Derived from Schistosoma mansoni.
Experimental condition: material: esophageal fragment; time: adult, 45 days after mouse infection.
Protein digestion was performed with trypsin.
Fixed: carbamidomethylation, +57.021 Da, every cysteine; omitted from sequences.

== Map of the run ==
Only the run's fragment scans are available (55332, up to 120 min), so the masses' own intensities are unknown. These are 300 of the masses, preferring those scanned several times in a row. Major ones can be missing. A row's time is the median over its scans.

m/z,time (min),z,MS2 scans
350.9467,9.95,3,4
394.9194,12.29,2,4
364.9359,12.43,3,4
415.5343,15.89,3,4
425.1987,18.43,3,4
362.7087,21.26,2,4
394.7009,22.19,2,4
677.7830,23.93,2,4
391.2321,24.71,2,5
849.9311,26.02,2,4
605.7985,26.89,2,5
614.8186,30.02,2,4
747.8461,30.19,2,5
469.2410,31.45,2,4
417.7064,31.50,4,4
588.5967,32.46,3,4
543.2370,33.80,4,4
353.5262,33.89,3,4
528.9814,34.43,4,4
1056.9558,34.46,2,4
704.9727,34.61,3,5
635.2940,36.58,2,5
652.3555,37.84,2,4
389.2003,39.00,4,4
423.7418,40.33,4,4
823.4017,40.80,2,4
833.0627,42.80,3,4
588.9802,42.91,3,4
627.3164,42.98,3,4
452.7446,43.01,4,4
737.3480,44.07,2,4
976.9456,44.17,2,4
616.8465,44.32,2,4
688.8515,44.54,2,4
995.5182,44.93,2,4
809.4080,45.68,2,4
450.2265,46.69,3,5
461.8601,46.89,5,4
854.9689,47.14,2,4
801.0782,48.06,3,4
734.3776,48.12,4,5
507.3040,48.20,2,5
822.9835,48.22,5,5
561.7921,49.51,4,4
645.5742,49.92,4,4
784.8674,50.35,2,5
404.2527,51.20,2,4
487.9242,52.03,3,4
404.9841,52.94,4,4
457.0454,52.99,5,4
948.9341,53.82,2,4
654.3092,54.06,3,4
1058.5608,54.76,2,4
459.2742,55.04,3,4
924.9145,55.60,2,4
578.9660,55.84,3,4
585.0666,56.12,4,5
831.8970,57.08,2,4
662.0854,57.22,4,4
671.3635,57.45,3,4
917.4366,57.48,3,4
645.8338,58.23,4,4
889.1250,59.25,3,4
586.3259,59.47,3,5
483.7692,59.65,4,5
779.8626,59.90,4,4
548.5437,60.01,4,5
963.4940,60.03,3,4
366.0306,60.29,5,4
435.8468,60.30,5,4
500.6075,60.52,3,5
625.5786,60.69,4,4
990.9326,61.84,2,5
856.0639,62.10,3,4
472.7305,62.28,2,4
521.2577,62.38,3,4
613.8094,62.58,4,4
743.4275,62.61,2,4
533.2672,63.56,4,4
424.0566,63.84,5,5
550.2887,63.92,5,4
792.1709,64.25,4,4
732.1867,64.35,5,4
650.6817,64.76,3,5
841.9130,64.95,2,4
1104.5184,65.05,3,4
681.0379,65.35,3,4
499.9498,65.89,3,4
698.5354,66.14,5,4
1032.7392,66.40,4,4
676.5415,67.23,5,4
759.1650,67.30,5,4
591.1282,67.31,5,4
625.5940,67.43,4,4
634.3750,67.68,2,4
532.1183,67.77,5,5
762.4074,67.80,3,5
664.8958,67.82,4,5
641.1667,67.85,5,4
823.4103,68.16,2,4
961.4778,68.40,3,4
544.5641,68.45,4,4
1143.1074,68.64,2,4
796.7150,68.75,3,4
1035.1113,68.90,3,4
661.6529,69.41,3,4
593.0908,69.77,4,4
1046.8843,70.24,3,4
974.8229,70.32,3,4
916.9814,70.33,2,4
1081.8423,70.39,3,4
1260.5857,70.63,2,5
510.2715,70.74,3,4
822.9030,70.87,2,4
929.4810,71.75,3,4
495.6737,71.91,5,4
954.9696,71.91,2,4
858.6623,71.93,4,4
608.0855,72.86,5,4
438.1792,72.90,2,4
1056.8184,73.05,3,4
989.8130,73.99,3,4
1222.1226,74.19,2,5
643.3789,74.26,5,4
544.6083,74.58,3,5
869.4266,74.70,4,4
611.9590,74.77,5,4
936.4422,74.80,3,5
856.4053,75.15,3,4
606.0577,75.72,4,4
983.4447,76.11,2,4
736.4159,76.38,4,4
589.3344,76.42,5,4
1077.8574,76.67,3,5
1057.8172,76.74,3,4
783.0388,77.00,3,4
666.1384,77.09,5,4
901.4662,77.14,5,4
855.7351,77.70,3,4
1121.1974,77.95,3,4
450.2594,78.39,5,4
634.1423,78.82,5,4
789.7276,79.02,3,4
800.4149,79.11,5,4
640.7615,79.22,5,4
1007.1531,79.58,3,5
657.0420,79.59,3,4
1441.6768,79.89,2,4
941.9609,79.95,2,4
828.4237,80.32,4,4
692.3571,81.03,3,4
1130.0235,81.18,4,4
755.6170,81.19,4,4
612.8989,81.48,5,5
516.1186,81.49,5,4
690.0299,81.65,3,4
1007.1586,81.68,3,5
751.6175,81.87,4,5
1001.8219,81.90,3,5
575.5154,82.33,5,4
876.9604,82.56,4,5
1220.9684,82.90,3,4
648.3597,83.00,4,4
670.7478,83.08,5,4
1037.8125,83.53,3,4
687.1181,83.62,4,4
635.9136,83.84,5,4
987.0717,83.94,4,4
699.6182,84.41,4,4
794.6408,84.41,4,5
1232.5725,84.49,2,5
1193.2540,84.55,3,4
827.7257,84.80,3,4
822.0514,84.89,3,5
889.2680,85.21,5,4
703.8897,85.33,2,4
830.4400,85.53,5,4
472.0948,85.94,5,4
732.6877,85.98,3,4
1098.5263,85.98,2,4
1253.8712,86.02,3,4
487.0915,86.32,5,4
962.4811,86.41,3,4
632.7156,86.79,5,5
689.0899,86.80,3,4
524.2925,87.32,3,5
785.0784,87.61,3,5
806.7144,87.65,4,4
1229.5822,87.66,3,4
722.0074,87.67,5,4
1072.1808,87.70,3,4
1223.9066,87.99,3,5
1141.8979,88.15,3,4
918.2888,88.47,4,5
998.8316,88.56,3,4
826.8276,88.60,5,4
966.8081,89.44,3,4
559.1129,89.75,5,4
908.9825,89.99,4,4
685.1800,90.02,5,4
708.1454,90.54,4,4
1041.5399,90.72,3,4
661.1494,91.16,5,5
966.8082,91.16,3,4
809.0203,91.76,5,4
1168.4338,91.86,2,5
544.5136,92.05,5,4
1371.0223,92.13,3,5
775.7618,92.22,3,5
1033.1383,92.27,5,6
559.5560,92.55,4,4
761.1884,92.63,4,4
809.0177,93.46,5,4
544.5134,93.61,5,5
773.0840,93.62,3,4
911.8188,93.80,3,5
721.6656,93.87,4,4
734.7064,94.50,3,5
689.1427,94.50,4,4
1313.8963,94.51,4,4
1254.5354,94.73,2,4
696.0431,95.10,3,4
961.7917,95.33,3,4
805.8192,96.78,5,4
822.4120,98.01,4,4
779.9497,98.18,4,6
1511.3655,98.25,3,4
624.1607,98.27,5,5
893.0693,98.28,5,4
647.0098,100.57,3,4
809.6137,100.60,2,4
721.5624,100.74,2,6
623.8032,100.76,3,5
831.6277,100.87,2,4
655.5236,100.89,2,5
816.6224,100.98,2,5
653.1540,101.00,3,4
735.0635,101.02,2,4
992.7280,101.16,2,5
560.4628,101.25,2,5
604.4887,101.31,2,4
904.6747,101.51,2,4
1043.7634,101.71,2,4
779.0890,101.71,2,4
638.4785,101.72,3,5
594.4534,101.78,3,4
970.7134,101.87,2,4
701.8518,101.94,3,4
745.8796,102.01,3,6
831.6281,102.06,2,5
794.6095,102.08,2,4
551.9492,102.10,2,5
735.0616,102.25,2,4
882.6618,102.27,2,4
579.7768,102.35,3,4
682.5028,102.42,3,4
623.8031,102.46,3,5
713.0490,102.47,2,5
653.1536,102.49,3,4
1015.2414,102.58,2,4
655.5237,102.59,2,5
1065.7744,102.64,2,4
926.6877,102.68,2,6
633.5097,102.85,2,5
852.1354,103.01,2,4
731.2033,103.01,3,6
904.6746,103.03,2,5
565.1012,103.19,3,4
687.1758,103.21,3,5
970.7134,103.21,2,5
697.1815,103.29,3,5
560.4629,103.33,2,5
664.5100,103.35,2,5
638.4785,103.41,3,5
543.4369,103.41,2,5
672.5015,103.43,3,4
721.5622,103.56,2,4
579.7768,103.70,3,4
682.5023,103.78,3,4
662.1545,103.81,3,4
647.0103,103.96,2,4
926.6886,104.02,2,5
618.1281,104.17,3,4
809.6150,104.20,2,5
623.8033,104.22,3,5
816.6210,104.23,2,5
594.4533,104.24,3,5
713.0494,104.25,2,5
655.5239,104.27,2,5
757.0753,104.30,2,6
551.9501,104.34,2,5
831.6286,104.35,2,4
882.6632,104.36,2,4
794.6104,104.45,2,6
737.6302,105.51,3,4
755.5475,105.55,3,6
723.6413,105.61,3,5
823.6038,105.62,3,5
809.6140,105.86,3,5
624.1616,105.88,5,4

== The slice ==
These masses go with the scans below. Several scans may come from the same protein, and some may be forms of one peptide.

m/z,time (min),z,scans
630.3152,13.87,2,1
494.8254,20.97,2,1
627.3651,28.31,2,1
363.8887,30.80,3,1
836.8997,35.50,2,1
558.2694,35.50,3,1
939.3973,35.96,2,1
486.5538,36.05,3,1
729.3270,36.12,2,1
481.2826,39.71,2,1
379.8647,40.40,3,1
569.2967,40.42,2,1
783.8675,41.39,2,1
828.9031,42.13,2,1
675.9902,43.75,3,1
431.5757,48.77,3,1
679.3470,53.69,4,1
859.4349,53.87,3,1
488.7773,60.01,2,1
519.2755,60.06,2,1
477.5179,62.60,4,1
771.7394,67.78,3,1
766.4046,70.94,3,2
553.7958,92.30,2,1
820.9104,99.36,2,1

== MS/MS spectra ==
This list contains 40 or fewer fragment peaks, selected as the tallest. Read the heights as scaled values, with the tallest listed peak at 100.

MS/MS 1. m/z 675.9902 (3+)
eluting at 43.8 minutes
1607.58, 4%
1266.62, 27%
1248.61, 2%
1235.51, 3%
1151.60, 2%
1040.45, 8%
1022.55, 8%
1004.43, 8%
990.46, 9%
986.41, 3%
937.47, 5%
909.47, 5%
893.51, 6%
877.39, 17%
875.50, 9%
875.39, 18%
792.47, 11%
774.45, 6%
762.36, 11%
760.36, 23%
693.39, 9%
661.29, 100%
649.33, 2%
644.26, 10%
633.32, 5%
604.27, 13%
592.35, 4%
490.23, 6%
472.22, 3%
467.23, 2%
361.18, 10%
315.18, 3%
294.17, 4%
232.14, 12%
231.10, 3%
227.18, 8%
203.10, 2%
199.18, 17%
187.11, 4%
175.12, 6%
Annotated peaks: [(661.29, "y_6"), (1266.62, "b_11"), (760.36, "y_7"), (875.39, "y_8"), (199.18, "a_2"), (604.27, "y_5"), (232.14, "y_2"), (792.47, "b_7"), (361.18, "y_3"), (644.26, "y_6-17"), (693.39, "b_6"), (875.50, "b_8-18"), (1004.43, "y_9"), (1022.55, "b_9"), (227.18, "b_2"), (774.45, "b_7-18"), (175.12, "y_1"), (893.51, "b_8"), (490.23, "y_4"), (592.35, "b_5"), (231.10, "TE internal"), (472.22, "y_4-18"), (467.23, "LDHT internal"), (1151.60, "b_10"), (1248.61, "b_11-18"), (203.10, "TE-28 internal")]
Matches:
#1 LLLDHTVTEEDVGNEEGR (probable, 90%)

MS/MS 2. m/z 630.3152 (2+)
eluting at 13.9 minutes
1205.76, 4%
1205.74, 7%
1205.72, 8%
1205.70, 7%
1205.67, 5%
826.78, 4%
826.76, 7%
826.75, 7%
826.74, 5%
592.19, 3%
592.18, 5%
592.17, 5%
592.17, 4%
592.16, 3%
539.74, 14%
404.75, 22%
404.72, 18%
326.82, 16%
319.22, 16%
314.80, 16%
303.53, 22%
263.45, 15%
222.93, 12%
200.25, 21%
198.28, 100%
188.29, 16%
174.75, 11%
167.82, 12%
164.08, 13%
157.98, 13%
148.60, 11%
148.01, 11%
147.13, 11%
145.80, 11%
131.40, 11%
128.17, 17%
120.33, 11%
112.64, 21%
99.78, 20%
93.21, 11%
Annotated peaks: -
Matches: not identified

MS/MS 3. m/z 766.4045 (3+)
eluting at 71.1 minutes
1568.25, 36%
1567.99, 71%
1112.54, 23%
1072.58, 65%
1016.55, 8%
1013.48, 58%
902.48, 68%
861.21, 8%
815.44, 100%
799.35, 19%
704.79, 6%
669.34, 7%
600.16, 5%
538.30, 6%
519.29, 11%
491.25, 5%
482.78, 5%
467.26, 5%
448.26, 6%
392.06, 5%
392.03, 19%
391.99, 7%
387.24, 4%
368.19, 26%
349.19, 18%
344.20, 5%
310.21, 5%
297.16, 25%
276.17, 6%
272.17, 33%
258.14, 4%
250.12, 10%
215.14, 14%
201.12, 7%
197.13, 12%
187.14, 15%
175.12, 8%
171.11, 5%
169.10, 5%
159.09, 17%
Annotated peaks: [(815.44, "y_8"), (902.48, "y_9"), (1072.58, "y_11"), (1013.48, "b_8"), (368.19, "PAQA internal"), (297.16, "PAQ internal"), (1112.54, "b_9"), (349.19, "y_3"), (187.14, "a_2"), (215.14, "b_2"), (197.13, "b_2-18"), (519.29, "y_5"), (201.12, "LS internal"), (448.26, "y_4"), (276.17, "FK internal"), (538.30, "PAQAVA internal"), (169.10, "PA internal"), (467.26, "PAQAV internal"), (344.20, "b_3-18"), (171.11, "LG internal"), (258.14, "GLS internal")]
Matches:
#1 ITFKTFCDVLGLSPAQAVAMK (probable, 90%)

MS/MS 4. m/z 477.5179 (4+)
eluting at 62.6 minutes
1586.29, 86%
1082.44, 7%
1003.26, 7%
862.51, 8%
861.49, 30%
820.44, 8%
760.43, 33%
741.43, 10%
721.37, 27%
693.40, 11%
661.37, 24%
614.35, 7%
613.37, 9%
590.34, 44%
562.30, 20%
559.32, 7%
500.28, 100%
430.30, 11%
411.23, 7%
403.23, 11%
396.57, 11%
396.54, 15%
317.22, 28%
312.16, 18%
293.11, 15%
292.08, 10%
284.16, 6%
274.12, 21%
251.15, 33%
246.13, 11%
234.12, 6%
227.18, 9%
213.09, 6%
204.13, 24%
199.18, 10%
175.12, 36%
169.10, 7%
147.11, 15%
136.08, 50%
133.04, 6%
Annotated peaks: [(500.28, "y_4"), (136.08, "immonium Y"), (175.12, "y_1"), (251.15, "b_2"), (760.43, "b_7"), (661.37, "b_6"), (562.30, "b_5"), (312.16, "PDV internal"), (293.11, "YE internal"), (403.23, "y_3"), (741.43, "y_6"), (613.37, "y_5"), (411.23, "PDVV internal"), (213.09, "PD internal")]
Matches:
#1 LHPDVVVIYEQLPLDR selected as M+1 (secure, 99%)

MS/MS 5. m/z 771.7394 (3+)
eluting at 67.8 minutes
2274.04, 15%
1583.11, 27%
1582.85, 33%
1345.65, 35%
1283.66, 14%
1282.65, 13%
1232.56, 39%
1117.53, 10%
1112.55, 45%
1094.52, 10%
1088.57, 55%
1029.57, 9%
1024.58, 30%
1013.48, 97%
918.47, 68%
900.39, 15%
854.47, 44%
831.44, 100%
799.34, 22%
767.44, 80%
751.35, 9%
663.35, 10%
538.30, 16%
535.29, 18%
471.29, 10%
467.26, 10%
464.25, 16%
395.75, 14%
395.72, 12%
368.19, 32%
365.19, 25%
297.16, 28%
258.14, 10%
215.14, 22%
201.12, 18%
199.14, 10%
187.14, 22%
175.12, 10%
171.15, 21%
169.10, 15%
Relative to scan 3, the neutral mass is about 16.00 Da heavier. The peaks in common include that scan's b_2, b_8 and b_9. Moved by the same mass: scan 3's y_3 to 365.19, y_4 to 464.25, y_5 to 535.29, y_8 to 831.44, y_9 to 918.47.
Annotated peaks: [(831.44, "y_8"), (1013.48, "b_8"), (767.44, "y_8-64"), (918.47, "y_9"), (1088.57, "y_11"), (1112.55, "b_9"), (854.47, "y_9-64"), (368.19, "PAQA internal"), (1024.58, "y_11-64"), (297.16, "PAQ internal"), (365.19, "y_3"), (215.14, "b_2"), (187.14, "a_2"), (201.12, "LS internal"), (535.29, "y_5"), (538.30, "PAQAVA internal"), (464.25, "y_4"), (169.10, "PA internal"), (1283.66, "b_11 isotope"), (1282.65, "b_11"), (467.26, "PAQAV internal"), (663.35, "y_6"), (471.29, "y_5-64"), (258.14, "GLS internal"), (1094.52, "b_9-18")]
Matches:
#1 ITFKTFCDVLGLSPAQAVAM(ox)K (secure, 99%)

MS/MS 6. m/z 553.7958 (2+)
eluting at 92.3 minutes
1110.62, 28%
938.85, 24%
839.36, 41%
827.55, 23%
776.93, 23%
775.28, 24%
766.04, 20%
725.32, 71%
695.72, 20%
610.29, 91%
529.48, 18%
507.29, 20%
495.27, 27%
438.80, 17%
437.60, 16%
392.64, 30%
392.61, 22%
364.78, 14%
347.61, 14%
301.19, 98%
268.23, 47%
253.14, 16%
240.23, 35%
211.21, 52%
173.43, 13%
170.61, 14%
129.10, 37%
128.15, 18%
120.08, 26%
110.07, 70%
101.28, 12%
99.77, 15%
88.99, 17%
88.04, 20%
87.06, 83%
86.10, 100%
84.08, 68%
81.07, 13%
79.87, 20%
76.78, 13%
Annotated peaks: -
Matches: no confident match

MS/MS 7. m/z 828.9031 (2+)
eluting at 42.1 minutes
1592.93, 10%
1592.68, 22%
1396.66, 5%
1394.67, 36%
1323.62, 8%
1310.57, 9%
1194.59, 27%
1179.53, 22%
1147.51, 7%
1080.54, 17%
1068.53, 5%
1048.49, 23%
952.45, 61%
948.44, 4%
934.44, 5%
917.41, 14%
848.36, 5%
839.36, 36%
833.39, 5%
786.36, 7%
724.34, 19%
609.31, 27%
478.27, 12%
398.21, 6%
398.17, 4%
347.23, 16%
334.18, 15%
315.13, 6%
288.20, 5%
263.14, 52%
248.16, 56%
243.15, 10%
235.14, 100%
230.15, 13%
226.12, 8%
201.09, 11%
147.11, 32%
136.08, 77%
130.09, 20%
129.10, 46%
Annotated peaks: [(235.14, "a_2"), (136.08, "immonium Y"), (952.45, "y_8"), (248.16, "y_2"), (263.14, "b_2"), (129.10, "y_1-18"), (839.36, "y_7"), (1394.67, "y_12"), (147.11, "y_1"), (1194.59, "y_10"), (609.31, "y_5"), (1048.49, "b_9"), (1179.53, "b_10"), (130.09, "y_1-17"), (724.34, "y_6"), (1080.54, "y_9"), (347.23, "y_3"), (334.18, "b_3"), (230.15, "y_2-18"), (478.27, "y_4"), (201.09, "AE internal"), (243.15, "NK internal"), (1310.57, "b_11"), (1323.62, "y_11"), (315.13, "AEN internal"), (934.44, "y_8-18")]
Matches:
#1 YVAENKLDDMMVTK (secure, 99%)

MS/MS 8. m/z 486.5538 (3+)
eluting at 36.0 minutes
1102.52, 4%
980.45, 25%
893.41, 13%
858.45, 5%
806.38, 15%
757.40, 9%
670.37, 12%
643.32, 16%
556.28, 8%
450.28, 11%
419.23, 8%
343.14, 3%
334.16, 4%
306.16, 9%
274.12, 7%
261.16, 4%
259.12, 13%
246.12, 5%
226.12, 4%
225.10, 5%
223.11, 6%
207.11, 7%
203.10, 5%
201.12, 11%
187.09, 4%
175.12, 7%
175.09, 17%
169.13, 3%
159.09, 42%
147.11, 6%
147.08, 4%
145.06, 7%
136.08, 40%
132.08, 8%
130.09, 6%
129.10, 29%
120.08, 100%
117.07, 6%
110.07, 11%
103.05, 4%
Annotated peaks: [(120.08, "immonium F"), (159.09, "immonium W"), (136.08, "immonium Y"), (129.10, "y_1-18"), (980.45, "y_9"), (643.32, "y_6"), (806.38, "y_7"), (893.41, "y_8"), (110.07, "immonium H"), (306.16, "FW-28 internal"), (419.23, "y_4"), (556.28, "y_5"), (274.12, "b_3-18"), (145.06, "b_2"), (147.11, "y_1"), (117.07, "a_2"), (130.09, "y_1-17"), (225.10, "SH internal"), (334.16, "FW internal"), (261.16, "y_2")]
Matches:
#1 GSFWSSYSHSANK (secure, 99%)

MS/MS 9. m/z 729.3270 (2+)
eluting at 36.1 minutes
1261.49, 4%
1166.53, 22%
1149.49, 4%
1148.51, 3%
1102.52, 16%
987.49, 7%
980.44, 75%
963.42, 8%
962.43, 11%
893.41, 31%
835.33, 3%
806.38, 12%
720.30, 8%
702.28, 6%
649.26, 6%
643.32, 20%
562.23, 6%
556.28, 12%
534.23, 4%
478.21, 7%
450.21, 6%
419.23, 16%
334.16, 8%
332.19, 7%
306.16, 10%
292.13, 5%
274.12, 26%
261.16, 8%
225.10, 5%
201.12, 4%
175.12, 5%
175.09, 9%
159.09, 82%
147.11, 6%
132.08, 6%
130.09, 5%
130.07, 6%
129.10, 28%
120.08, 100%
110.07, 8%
Same neutral mass as scan 8, in a different charge state and at about the same time. Shared peaks include that scan's y_1, y_2, y_4, y_5, y_6, y_7, y_8 and y_9.
Annotated peaks: [(120.08, "immonium F"), (159.09, "immonium W"), (980.44, "y_9"), (893.41, "y_8"), (129.10, "y_1-18"), (274.12, "b_3-18"), (1166.53, "y_10"), (643.32, "y_6"), (419.23, "y_4"), (806.38, "y_7"), (556.28, "y_5"), (962.43, "y_9-18"), (306.16, "FW-28 internal"), (963.42, "y_9-17"), (334.16, "FW internal"), (110.07, "immonium H"), (261.16, "y_2"), (332.19, "y_3"), (478.21, "b_4"), (147.11, "y_1"), (450.21, "a_4"), (225.10, "SH internal"), (292.13, "b_3"), (130.09, "y_1-17"), (1149.49, "y_10-17"), (1148.51, "y_10-18")]
Matches:
#1 GSFWSSYSHSANK (secure, 99%)

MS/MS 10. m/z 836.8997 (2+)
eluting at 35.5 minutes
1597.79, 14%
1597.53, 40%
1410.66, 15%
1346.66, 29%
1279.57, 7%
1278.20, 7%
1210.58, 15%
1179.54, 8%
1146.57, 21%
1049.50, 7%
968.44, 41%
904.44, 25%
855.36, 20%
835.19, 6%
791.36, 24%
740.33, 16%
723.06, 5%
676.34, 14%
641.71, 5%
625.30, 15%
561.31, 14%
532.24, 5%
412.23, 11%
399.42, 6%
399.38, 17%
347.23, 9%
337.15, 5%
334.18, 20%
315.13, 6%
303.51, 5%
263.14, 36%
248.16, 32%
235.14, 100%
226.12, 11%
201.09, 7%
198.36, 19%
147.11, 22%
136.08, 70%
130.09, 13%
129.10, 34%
Against scan 7, this peptide measures about 15.99 Da heavier. Shared peaks include scan 7's b_2, b_3, b_10, y_1, y_2 and y_3. Shifted by that mass: scan 7's y_5 to 625.30, y_6 to 740.33, y_7 to 855.36, y_8 to 968.44, y_10 to 1210.58.
Annotated peaks: [(235.14, "a_2"), (136.08, "immonium Y"), (968.44, "y_8"), (263.14, "b_2"), (129.10, "y_1-18"), (248.16, "y_2"), (1346.66, "y_12-64"), (904.44, "y_8-64"), (791.36, "y_7-64"), (147.11, "y_1"), (855.36, "y_7"), (334.18, "b_3"), (740.33, "y_6"), (1410.66, "y_12"), (625.30, "y_5"), (1210.58, "y_10"), (676.34, "y_6-64"), (561.31, "y_5-64"), (130.09, "y_1-17"), (347.23, "y_3"), (1179.54, "b_10"), (201.09, "AE internal"), (315.13, "AEN internal")]
Matches:
#1 YVAENKLDDMM(ox)VTK (probable, 95%)
#2 YVAENKLDDM(ox)MVTK (outside chance, 5%)
The site of the modification is ambiguous.

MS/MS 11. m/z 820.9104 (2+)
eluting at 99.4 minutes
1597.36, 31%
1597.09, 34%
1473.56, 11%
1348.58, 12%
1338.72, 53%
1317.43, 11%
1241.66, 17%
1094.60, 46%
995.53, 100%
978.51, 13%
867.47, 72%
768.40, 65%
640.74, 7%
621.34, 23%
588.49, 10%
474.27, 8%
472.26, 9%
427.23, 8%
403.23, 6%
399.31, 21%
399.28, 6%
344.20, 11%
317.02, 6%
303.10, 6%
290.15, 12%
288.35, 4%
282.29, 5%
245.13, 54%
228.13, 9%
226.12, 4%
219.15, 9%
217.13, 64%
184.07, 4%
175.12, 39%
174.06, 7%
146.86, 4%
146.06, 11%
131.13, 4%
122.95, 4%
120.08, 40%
Annotated peaks: [(995.53, "y_8"), (867.47, "y_7"), (768.40, "y_6"), (217.13, "PF-28 internal"), (245.13, "PF internal"), (1338.72, "y_11"), (1094.60, "y_9"), (120.08, "immonium F"), (175.12, "y_1"), (621.34, "y_5"), (1241.66, "y_10"), (978.51, "y_8-17"), (290.15, "y_2"), (146.06, "a_1"), (344.20, "PFV internal"), (472.26, "PFVQ internal"), (228.13, "VQ internal"), (474.27, "y_4"), (174.06, "b_1"), (403.23, "y_3"), (303.10, "b_2")]
Matches:
#1 (ac)-MEPFVQVFFAIDR (secure, 99%)

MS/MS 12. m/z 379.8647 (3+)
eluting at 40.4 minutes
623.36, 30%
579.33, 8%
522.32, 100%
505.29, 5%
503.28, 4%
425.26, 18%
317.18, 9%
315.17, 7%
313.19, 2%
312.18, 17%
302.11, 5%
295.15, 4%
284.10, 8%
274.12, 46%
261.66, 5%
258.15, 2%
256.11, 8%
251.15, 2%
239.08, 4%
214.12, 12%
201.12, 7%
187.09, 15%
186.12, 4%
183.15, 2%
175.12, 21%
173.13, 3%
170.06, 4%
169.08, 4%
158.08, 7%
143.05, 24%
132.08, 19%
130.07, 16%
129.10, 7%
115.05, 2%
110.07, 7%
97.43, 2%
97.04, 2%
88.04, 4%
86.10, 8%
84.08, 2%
Annotated peaks: [(522.32, "y_4"), (274.12, "a_2"), (623.36, "y_5"), (175.12, "y_1"), (425.26, "y_3"), (312.18, "y_2"), (214.12, "GGV internal"), (284.10, "b_2-18"), (86.10, "immonium L/I"), (201.12, "VT internal"), (315.17, "GGVT internal"), (110.07, "immonium H"), (302.11, "b_2"), (505.29, "y_4-17"), (261.66, "y_4^2"), (295.15, "y_2-17"), (88.04, "a_1"), (173.13, "VT-28 internal"), (258.15, "GVT internal"), (115.05, "GG internal"), (251.15, "LH internal")]
Matches:
#1 DWGGVTPLHR (secure, 99%)

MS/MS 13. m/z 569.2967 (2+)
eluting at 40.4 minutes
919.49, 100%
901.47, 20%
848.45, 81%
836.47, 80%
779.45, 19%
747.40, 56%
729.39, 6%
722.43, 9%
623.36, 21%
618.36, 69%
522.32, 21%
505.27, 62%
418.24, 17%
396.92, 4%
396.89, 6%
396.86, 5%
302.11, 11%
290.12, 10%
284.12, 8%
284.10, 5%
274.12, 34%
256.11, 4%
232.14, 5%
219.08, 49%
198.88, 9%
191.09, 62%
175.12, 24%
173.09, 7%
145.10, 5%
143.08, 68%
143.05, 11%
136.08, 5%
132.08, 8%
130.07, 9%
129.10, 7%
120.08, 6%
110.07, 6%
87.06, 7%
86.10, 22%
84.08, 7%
Same neutral mass as scan 12, in a different charge state and at about the same time. Shared peaks include that scan's b_2, y_1, y_4 and y_5.
Annotated peaks: [(836.47, "y_8"), (274.12, "a_2"), (175.12, "y_1"), (86.10, "immonium L/I"), (623.36, "y_5"), (522.32, "y_4"), (779.45, "y_7"), (302.11, "b_2"), (722.43, "y_6"), (110.07, "immonium H"), (284.10, "b_2-18")]
Matches:
#1 DWGGVTPLHR (secure, 99%)
Another precursor seems to contribute: SMATELSSVGR, charge 2, m/z 569.29; its peaks: b_2 219.08, y_2 232.14, b_3 290.12, y_4 418.24, y_5 505.27, y_6 618.36, y_7 747.40, y_8 848.45, y_9 919.49

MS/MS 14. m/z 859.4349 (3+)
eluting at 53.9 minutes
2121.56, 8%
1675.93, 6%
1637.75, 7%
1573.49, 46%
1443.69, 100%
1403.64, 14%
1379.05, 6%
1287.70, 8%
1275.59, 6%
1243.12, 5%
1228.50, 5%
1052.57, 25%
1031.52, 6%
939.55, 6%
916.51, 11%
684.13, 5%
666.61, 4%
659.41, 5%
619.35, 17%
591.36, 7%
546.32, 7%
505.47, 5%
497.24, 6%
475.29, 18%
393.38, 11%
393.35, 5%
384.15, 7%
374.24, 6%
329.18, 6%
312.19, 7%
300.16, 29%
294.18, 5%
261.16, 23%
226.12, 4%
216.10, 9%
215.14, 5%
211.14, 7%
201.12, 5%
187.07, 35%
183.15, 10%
Annotated peaks: [(1443.69, "y_13"), (187.07, "b_2"), (300.16, "b_3"), (261.16, "y_2"), (475.29, "y_4"), (619.35, "PITIGH internal"), (916.51, "y_8"), (183.15, "PI-28 internal"), (216.10, "SQ internal"), (211.14, "PI internal"), (312.19, "PIT internal"), (546.32, "y_5"), (374.24, "y_3"), (329.18, "ISQ internal"), (497.24, "b_5-18"), (201.12, "IS internal"), (215.14, "IT internal"), (294.18, "PIT-18 internal"), (659.41, "y_6"), (226.12, "QP internal")]
Matches:
#1 DAISQPITIGHPEDADEQLATLNK (probable, 90%)

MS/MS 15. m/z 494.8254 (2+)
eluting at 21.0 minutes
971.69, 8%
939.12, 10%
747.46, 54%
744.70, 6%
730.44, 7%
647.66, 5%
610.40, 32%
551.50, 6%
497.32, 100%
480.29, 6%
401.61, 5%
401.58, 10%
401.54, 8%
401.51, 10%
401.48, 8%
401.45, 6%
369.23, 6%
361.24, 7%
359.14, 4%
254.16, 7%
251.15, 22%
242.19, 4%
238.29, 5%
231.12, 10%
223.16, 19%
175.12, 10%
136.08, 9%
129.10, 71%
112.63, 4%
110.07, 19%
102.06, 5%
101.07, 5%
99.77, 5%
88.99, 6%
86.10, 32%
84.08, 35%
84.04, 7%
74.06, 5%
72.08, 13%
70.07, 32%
Annotated peaks: [(497.32, "y_4"), (129.10, "y_1-18"), (747.46, "y_6"), (84.08, "immonium K-17"), (70.07, "immonium P"), (610.40, "y_5"), (86.10, "immonium L/I"), (251.15, "HI internal"), (110.07, "immonium H"), (223.16, "HI-28 internal"), (361.24, "b_3-18"), (254.16, "PR internal"), (730.44, "y_6-17"), (480.29, "y_4-17"), (242.19, "b_2")]
Matches:
#1 LKHIPRPK (probable, 90%)

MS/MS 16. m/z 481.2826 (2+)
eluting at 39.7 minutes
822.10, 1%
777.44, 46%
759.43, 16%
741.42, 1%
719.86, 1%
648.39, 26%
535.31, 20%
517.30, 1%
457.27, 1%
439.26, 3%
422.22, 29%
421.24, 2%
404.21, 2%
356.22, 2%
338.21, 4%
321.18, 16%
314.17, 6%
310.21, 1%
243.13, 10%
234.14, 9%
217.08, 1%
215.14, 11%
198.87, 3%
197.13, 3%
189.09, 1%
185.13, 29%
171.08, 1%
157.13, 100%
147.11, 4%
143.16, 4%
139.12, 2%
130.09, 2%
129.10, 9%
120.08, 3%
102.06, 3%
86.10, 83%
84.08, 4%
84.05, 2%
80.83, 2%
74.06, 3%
Annotated peaks: [(157.13, "a_2"), (86.10, "immonium L/I"), (777.44, "y_7"), (185.13, "b_2"), (422.22, "y_4"), (648.39, "y_6"), (535.31, "y_5"), (759.43, "y_7-18"), (321.18, "y_3"), (215.14, "LT internal"), (243.13, "IE internal"), (234.14, "y_2"), (129.10, "y_1-18"), (314.17, "b_3"), (84.08, "immonium K-17"), (338.21, "IEL-18 internal"), (147.11, "y_1"), (197.13, "LT-18 internal"), (74.06, "immonium T"), (102.06, "immonium E"), (404.21, "y_4-18"), (356.22, "IEL internal"), (84.05, "immonium E-18"), (130.09, "y_1-17"), (171.08, "TS-18 internal"), (457.27, "ELLT internal"), (189.09, "TS internal"), (517.30, "y_5-18")]
Matches:
#1 AIELLTSSK (secure, 99%)

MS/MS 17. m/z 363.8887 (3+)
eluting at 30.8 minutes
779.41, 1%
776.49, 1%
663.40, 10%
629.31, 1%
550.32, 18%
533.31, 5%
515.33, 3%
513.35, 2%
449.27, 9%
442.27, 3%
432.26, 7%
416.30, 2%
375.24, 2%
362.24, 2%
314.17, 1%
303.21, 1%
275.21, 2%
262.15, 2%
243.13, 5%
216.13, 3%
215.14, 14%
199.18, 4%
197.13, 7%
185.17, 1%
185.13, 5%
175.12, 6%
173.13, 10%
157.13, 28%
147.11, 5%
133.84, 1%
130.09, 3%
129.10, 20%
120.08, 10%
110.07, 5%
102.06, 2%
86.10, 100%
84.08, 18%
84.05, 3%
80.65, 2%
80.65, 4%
Against scan 16, this peptide measures about 128.09 Da heavier. Recurring here: that scan's b_2, b_3 and y_1. Moved by the same mass: scan 16's y_2 to 362.24 (y_3 here), y_3 to 449.27 (y_4 here), y_4 to 550.32 (y_5 here), y_5 to 663.40 (y_6 here), y_6 to 776.49 (y_7 here).
Annotated peaks: [(86.10, "immonium L/I"), (157.13, "a_2"), (129.10, "y_1-18"), (84.08, "immonium K-17"), (550.32, "y_5"), (215.14, "LT internal"), (663.40, "y_6"), (449.27, "y_4"), (197.13, "LT-18 internal"), (243.13, "IE internal"), (185.13, "b_2"), (147.11, "y_1"), (84.05, "immonium E-18"), (130.09, "y_1-17"), (216.13, "y_4-18^2"), (102.06, "immonium E"), (362.24, "y_3"), (275.21, "y_2"), (776.49, "y_7"), (314.17, "b_3")]
Matches:
#1 AIELLTSSKK (secure, 99%)

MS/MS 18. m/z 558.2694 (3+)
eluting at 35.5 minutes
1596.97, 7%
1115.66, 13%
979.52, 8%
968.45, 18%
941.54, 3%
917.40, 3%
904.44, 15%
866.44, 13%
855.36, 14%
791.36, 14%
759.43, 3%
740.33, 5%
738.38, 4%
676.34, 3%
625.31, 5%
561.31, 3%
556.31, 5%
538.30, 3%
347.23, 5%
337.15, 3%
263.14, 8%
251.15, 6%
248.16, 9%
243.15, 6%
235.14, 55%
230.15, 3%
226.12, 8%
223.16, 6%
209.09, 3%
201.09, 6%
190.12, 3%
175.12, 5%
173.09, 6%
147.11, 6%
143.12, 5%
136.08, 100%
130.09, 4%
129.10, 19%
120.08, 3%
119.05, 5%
The same neutral mass as scan 10, in a different charge state and at about the same time. The peaks in common include scan 10's b_2, y_1, y_2, y_3, y_5, y_6, y_7 and y_8.
Annotated peaks: [(136.08, "immonium Y"), (235.14, "a_2"), (129.10, "y_1-18"), (968.45, "y_8"), (904.44, "y_8-64"), (855.36, "y_7"), (791.36, "y_7-64"), (248.16, "y_2"), (263.14, "b_2"), (201.09, "AE internal"), (243.15, "NK internal"), (147.11, "y_1"), (173.09, "AE-28 internal"), (740.33, "y_6"), (625.31, "y_5"), (347.23, "y_3"), (130.09, "y_1-17"), (561.31, "y_5-64"), (230.15, "y_2-18"), (676.34, "y_6-64")]
Matches:
#1 YVAENKLDDMM(ox)VTK (uncertain, 50%)
#2 YVAENKLDDM(ox)MVTK (uncertain, 50%)
The site of the modification is ambiguous.

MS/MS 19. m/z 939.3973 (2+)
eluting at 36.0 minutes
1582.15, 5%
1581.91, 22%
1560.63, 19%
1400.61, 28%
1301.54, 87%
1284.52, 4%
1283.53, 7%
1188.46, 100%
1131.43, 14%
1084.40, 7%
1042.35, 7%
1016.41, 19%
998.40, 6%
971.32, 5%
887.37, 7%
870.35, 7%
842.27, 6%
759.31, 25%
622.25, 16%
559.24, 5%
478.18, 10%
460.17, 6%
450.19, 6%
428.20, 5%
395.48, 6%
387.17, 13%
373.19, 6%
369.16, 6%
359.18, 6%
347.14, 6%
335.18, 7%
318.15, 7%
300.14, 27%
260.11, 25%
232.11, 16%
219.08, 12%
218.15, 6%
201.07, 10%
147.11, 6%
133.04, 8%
Annotated peaks: [(1188.46, "y_10"), (1301.54, "y_11"), (1400.61, "y_12"), (300.14, "b_3-18"), (260.11, "VC internal"), (759.31, "y_6"), (1560.63, "y_13"), (1016.41, "y_8"), (232.11, "VC-28 internal"), (622.25, "y_5"), (1131.43, "y_9"), (219.08, "b_2"), (201.07, "b_2-18"), (478.18, "b_4"), (133.04, "immonium C(cam)"), (870.35, "y_7-17"), (318.15, "b_3"), (1283.53, "y_11-18"), (887.37, "y_7"), (218.15, "y_2"), (359.18, "VCV internal"), (450.19, "a_4"), (998.40, "y_8-18"), (147.11, "y_1"), (373.19, "CVL internal"), (347.14, "SVC internal"), (460.17, "b_4-18"), (559.24, "b_5-18"), (1284.52, "y_11-17")]
Matches:
#1 MSVCVLGDEQHCDEAK (secure, 99%)

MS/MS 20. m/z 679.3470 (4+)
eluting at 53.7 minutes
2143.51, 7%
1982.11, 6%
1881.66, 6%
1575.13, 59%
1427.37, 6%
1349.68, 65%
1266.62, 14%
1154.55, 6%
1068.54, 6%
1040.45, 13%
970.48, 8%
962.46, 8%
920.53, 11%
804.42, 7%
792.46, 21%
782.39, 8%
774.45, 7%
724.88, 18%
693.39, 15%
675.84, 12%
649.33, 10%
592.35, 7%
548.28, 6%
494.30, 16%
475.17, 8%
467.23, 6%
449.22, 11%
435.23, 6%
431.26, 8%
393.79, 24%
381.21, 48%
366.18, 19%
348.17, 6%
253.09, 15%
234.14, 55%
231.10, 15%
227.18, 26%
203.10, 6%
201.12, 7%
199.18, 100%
Against scan 1, this peptide measures about 688.41 Da heavier. Shared peaks include scan 1's b_2, b_5, b_6, b_7 and b_11. Shifted by that mass: that scan's y_2 to 920.53 (y_8 here), y_6 to 1349.68 (y_12 here).
Annotated peaks: [(199.18, "a_2"), (1349.68, "y_12"), (234.14, "y_2"), (381.21, "y_3"), (227.18, "b_2"), (792.46, "b_7"), (366.18, "LDH internal"), (724.88, "y_13^2"), (494.30, "y_4"), (693.39, "b_6"), (231.10, "TE internal"), (253.09, "DH internal"), (1266.62, "b_11"), (920.53, "y_8"), (782.39, "y_14^2"), (475.17, "TEED internal"), (774.45, "b_7-18"), (592.35, "b_5"), (201.12, "TV internal"), (203.10, "TE-28 internal"), (467.23, "LDHT internal")]
Matches:
#1 LLLDHTVTEEDVGNEEGRNVLFSK (probable, 90%)

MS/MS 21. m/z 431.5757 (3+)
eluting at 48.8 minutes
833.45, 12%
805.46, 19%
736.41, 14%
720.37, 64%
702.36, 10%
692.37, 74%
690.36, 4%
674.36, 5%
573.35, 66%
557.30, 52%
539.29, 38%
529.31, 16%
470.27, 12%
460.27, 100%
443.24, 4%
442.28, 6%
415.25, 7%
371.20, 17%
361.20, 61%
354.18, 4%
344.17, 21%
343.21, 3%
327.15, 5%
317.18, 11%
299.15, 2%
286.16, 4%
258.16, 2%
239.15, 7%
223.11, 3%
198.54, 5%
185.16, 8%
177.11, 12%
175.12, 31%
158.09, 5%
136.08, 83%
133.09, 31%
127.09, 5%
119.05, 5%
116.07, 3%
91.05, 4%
Annotated peaks: [(460.27, "y_3"), (136.08, "immonium Y"), (692.37, "a_6"), (573.35, "y_4"), (720.37, "b_6"), (361.20, "y_2"), (557.30, "b_5"), (539.29, "b_5-18"), (175.12, "y_1"), (344.17, "y_2-17"), (805.46, "a_7"), (371.20, "b_3"), (529.31, "a_5"), (736.41, "y_5"), (470.27, "b_4"), (833.45, "b_7"), (702.36, "b_6-18"), (239.15, "b_2-17"), (442.28, "a_4"), (158.09, "y_1-17"), (354.18, "b_3-17"), (286.16, "VW internal"), (443.24, "y_3-17"), (343.21, "a_3"), (258.16, "VW-28 internal")]
Matches:
#1 VRDVSYLVWR (secure, 99%)

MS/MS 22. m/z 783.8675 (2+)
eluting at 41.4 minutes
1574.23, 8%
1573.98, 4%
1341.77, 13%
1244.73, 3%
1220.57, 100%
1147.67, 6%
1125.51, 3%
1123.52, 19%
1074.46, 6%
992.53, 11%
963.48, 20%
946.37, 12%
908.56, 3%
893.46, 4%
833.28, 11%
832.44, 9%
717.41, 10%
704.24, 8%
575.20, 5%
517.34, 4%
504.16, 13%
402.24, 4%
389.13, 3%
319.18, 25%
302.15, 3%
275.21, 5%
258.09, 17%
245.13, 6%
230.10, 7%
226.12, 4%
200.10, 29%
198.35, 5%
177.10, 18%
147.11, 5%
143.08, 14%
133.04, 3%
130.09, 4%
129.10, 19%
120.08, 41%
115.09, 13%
Annotated peaks: [(1220.57, "y_10"), (120.08, "immonium F"), (200.10, "b_3"), (963.48, "y_8"), (129.10, "y_1-18"), (1123.52, "y_9"), (258.09, "PC internal"), (143.08, "b_2"), (115.09, "a_2"), (504.16, "PCMD internal"), (717.41, "y_6"), (832.44, "y_7"), (704.24, "PCMDAE internal"), (230.10, "PC-28 internal"), (245.13, "FP internal"), (147.11, "y_1"), (575.20, "PCMDA internal"), (275.21, "y_2"), (130.09, "y_1-17"), (517.34, "y_4"), (389.13, "PCM internal"), (133.04, "immonium C(cam)"), (302.15, "GFP internal")]
Matches:
#1 AAGFPCMDAEELKK (secure, 99%)

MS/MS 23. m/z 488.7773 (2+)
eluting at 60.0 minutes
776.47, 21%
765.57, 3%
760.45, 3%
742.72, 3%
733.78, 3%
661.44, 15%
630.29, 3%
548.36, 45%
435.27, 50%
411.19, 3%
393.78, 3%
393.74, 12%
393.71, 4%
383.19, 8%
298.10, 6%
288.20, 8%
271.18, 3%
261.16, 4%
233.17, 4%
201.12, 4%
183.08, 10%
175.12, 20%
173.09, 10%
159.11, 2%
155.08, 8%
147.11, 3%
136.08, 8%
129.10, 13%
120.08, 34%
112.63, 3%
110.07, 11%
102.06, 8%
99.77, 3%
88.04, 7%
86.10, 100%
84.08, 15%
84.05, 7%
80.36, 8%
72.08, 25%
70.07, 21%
Annotated peaks: [(86.10, "immonium L/I"), (435.27, "y_3"), (548.36, "y_4"), (120.08, "immonium F"), (776.47, "y_6"), (175.12, "y_1"), (661.44, "y_5"), (183.08, "b_2-18"), (173.09, "a_2"), (288.20, "y_2"), (102.06, "a_1"), (84.05, "immonium E-18"), (88.04, "immonium D"), (298.10, "b_3-18"), (261.16, "LF internal"), (233.17, "LF-28 internal"), (411.19, "b_4-18"), (271.18, "y_2-17")]
Matches:
#1 EADLLFLR (secure, 99%)

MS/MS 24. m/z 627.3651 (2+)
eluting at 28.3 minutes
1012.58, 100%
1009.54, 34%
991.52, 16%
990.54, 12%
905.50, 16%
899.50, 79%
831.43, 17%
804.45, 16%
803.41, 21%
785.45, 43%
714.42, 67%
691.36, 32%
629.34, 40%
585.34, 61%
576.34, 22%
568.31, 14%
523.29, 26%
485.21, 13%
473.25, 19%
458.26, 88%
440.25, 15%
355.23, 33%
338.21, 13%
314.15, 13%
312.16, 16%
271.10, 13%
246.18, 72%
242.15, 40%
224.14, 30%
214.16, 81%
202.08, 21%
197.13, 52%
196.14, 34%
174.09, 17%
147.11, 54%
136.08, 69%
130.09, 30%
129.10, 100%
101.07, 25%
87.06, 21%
Annotated peaks: [(1012.58, "y_10"), (129.10, "y_1-18"), (458.26, "y_4"), (214.16, "a_2"), (899.50, "y_9"), (246.18, "y_2"), (714.42, "y_7"), (147.11, "y_1"), (785.45, "y_8"), (242.15, "b_2"), (355.23, "b_3"), (130.09, "y_1-17"), (224.14, "b_2-18"), (523.29, "b_5-17"), (101.07, "a_1"), (87.06, "immonium N"), (991.52, "b_10-17"), (312.16, "PDV internal"), (440.25, "y_4-18"), (338.21, "b_3-17"), (314.15, "NAGA internal"), (990.54, "b_10-18")]
Matches:
#1 QLLNAGAKPDVK (secure, 99%)

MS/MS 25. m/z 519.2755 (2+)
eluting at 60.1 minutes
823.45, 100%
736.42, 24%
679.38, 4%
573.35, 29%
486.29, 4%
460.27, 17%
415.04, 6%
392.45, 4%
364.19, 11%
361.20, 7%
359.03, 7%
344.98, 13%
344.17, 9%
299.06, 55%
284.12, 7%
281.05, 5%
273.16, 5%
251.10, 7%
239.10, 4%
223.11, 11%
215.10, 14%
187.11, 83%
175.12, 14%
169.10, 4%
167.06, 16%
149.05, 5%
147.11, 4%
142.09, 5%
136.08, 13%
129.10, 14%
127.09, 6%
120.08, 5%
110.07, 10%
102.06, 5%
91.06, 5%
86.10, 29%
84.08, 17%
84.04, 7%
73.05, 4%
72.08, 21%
Relative to scan 21, this peptide measures about 255.17 Da lighter. The peaks in common include that scan's y_1, y_2, y_3, y_4 and y_5. Moved by the same mass: scan 21's b_4 to 215.10 (b_2 here).
Annotated peaks: [(823.45, "y_6"), (187.11, "a_2"), (573.35, "y_4"), (86.10, "immonium L/I"), (736.42, "y_5"), (72.08, "immonium V"), (460.27, "y_3"), (215.10, "b_2"), (175.12, "y_1"), (136.08, "immonium Y"), (223.11, "SY-28 internal"), (364.19, "SYL internal"), (344.17, "y_2-17"), (251.10, "SY internal"), (361.20, "y_2"), (284.12, "b_3-18")]
Matches:
#1 DVSYLVWR (secure, 99%)

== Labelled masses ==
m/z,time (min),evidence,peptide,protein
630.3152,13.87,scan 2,no label,-
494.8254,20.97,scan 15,LKHIPRPK,Large ribosomal subunit protein uL1 (G4VJT2)
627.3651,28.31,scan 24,QLLNAGAKPDVK,26S proteasome subunit P28-related (G4VKD5)
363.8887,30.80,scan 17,AIELLTSSKK,Sm 20.8
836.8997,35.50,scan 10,YVAENKLDDMM(ox)VTK (site uncertain),Sm 20.8
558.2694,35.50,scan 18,YVAENKLDDMM(ox)VTK (site uncertain),Sm 20.8
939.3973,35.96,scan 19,MSVCVLGDEQHCDEAK,Large ribosomal subunit protein uL1 (G4VJT2)
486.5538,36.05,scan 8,GSFWSSYSHSANK,Sm 20.8
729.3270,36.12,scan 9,GSFWSSYSHSANK,Sm 20.8
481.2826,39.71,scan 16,AIELLTSSK,Sm 20.8
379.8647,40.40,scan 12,DWGGVTPLHR,26S proteasome subunit P28-related (G4VKD5)
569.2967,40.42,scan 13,DWGGVTPLHR,26S proteasome subunit P28-related (G4VKD5)
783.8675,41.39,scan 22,AAGFPCMDAEELKK,Large ribosomal subunit protein uL1 (G4VJT2)
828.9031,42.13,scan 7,YVAENKLDDMMVTK,Sm 20.8
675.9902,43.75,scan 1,LLLDHTVTEEDVGNEEGR,26S proteasome subunit P28-related (G4VKD5)
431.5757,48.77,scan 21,VRDVSYLVWR,Sm 20.8
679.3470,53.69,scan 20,LLLDHTVTEEDVGNEEGRNVLFSK,26S proteasome subunit P28-related (G4VKD5)
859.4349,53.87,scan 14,DAISQPITIGHPEDADEQLATLNK,Calponin-homology (CH) domain-containing protein (A0A5K4F2Q4)
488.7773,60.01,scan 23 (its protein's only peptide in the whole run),EADLLFLR,Uncharacterized protein (A0A5K4ELI8) (rests on one peptide)
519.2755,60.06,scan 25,DVSYLVWR,Sm 20.8
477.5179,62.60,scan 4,LHPDVVVIYEQLPLDR selected as M+1,Sm 20.8
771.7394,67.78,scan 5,ITFKTFCDVLGLSPAQAVAM(ox)K,Sm 20.8
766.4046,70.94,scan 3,ITFKTFCDVLGLSPAQAVAMK,Sm 20.8
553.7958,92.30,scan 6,no label,-
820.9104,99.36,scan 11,(ac)-MEPFVQVFFAIDR,Sm 20.8

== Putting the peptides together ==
- Scans 1, 12, 13, 20 and 24: 4 peptides of 26S proteasome subunit P28-related (G4VKD5). These scans cover residues 120-141 and 153-176 of its 240 residues.
- Scans 3, 4, 5, 7, 8, 9, 10, 11, 16, 17, 18, 21 and 25: 9 peptides of Sm 20.8 (Sm 20.8, P91804). These scans cover residues 1-13, 27-40, 53-73, 84-99, 107-116, 145-157 and 163-172 of its 181 residues.
- Scans 15, 19 and 22: 3 peptides of Large ribosomal subunit protein uL1 (G4VJT2). These scans cover residues 55-92 of its 217 residues.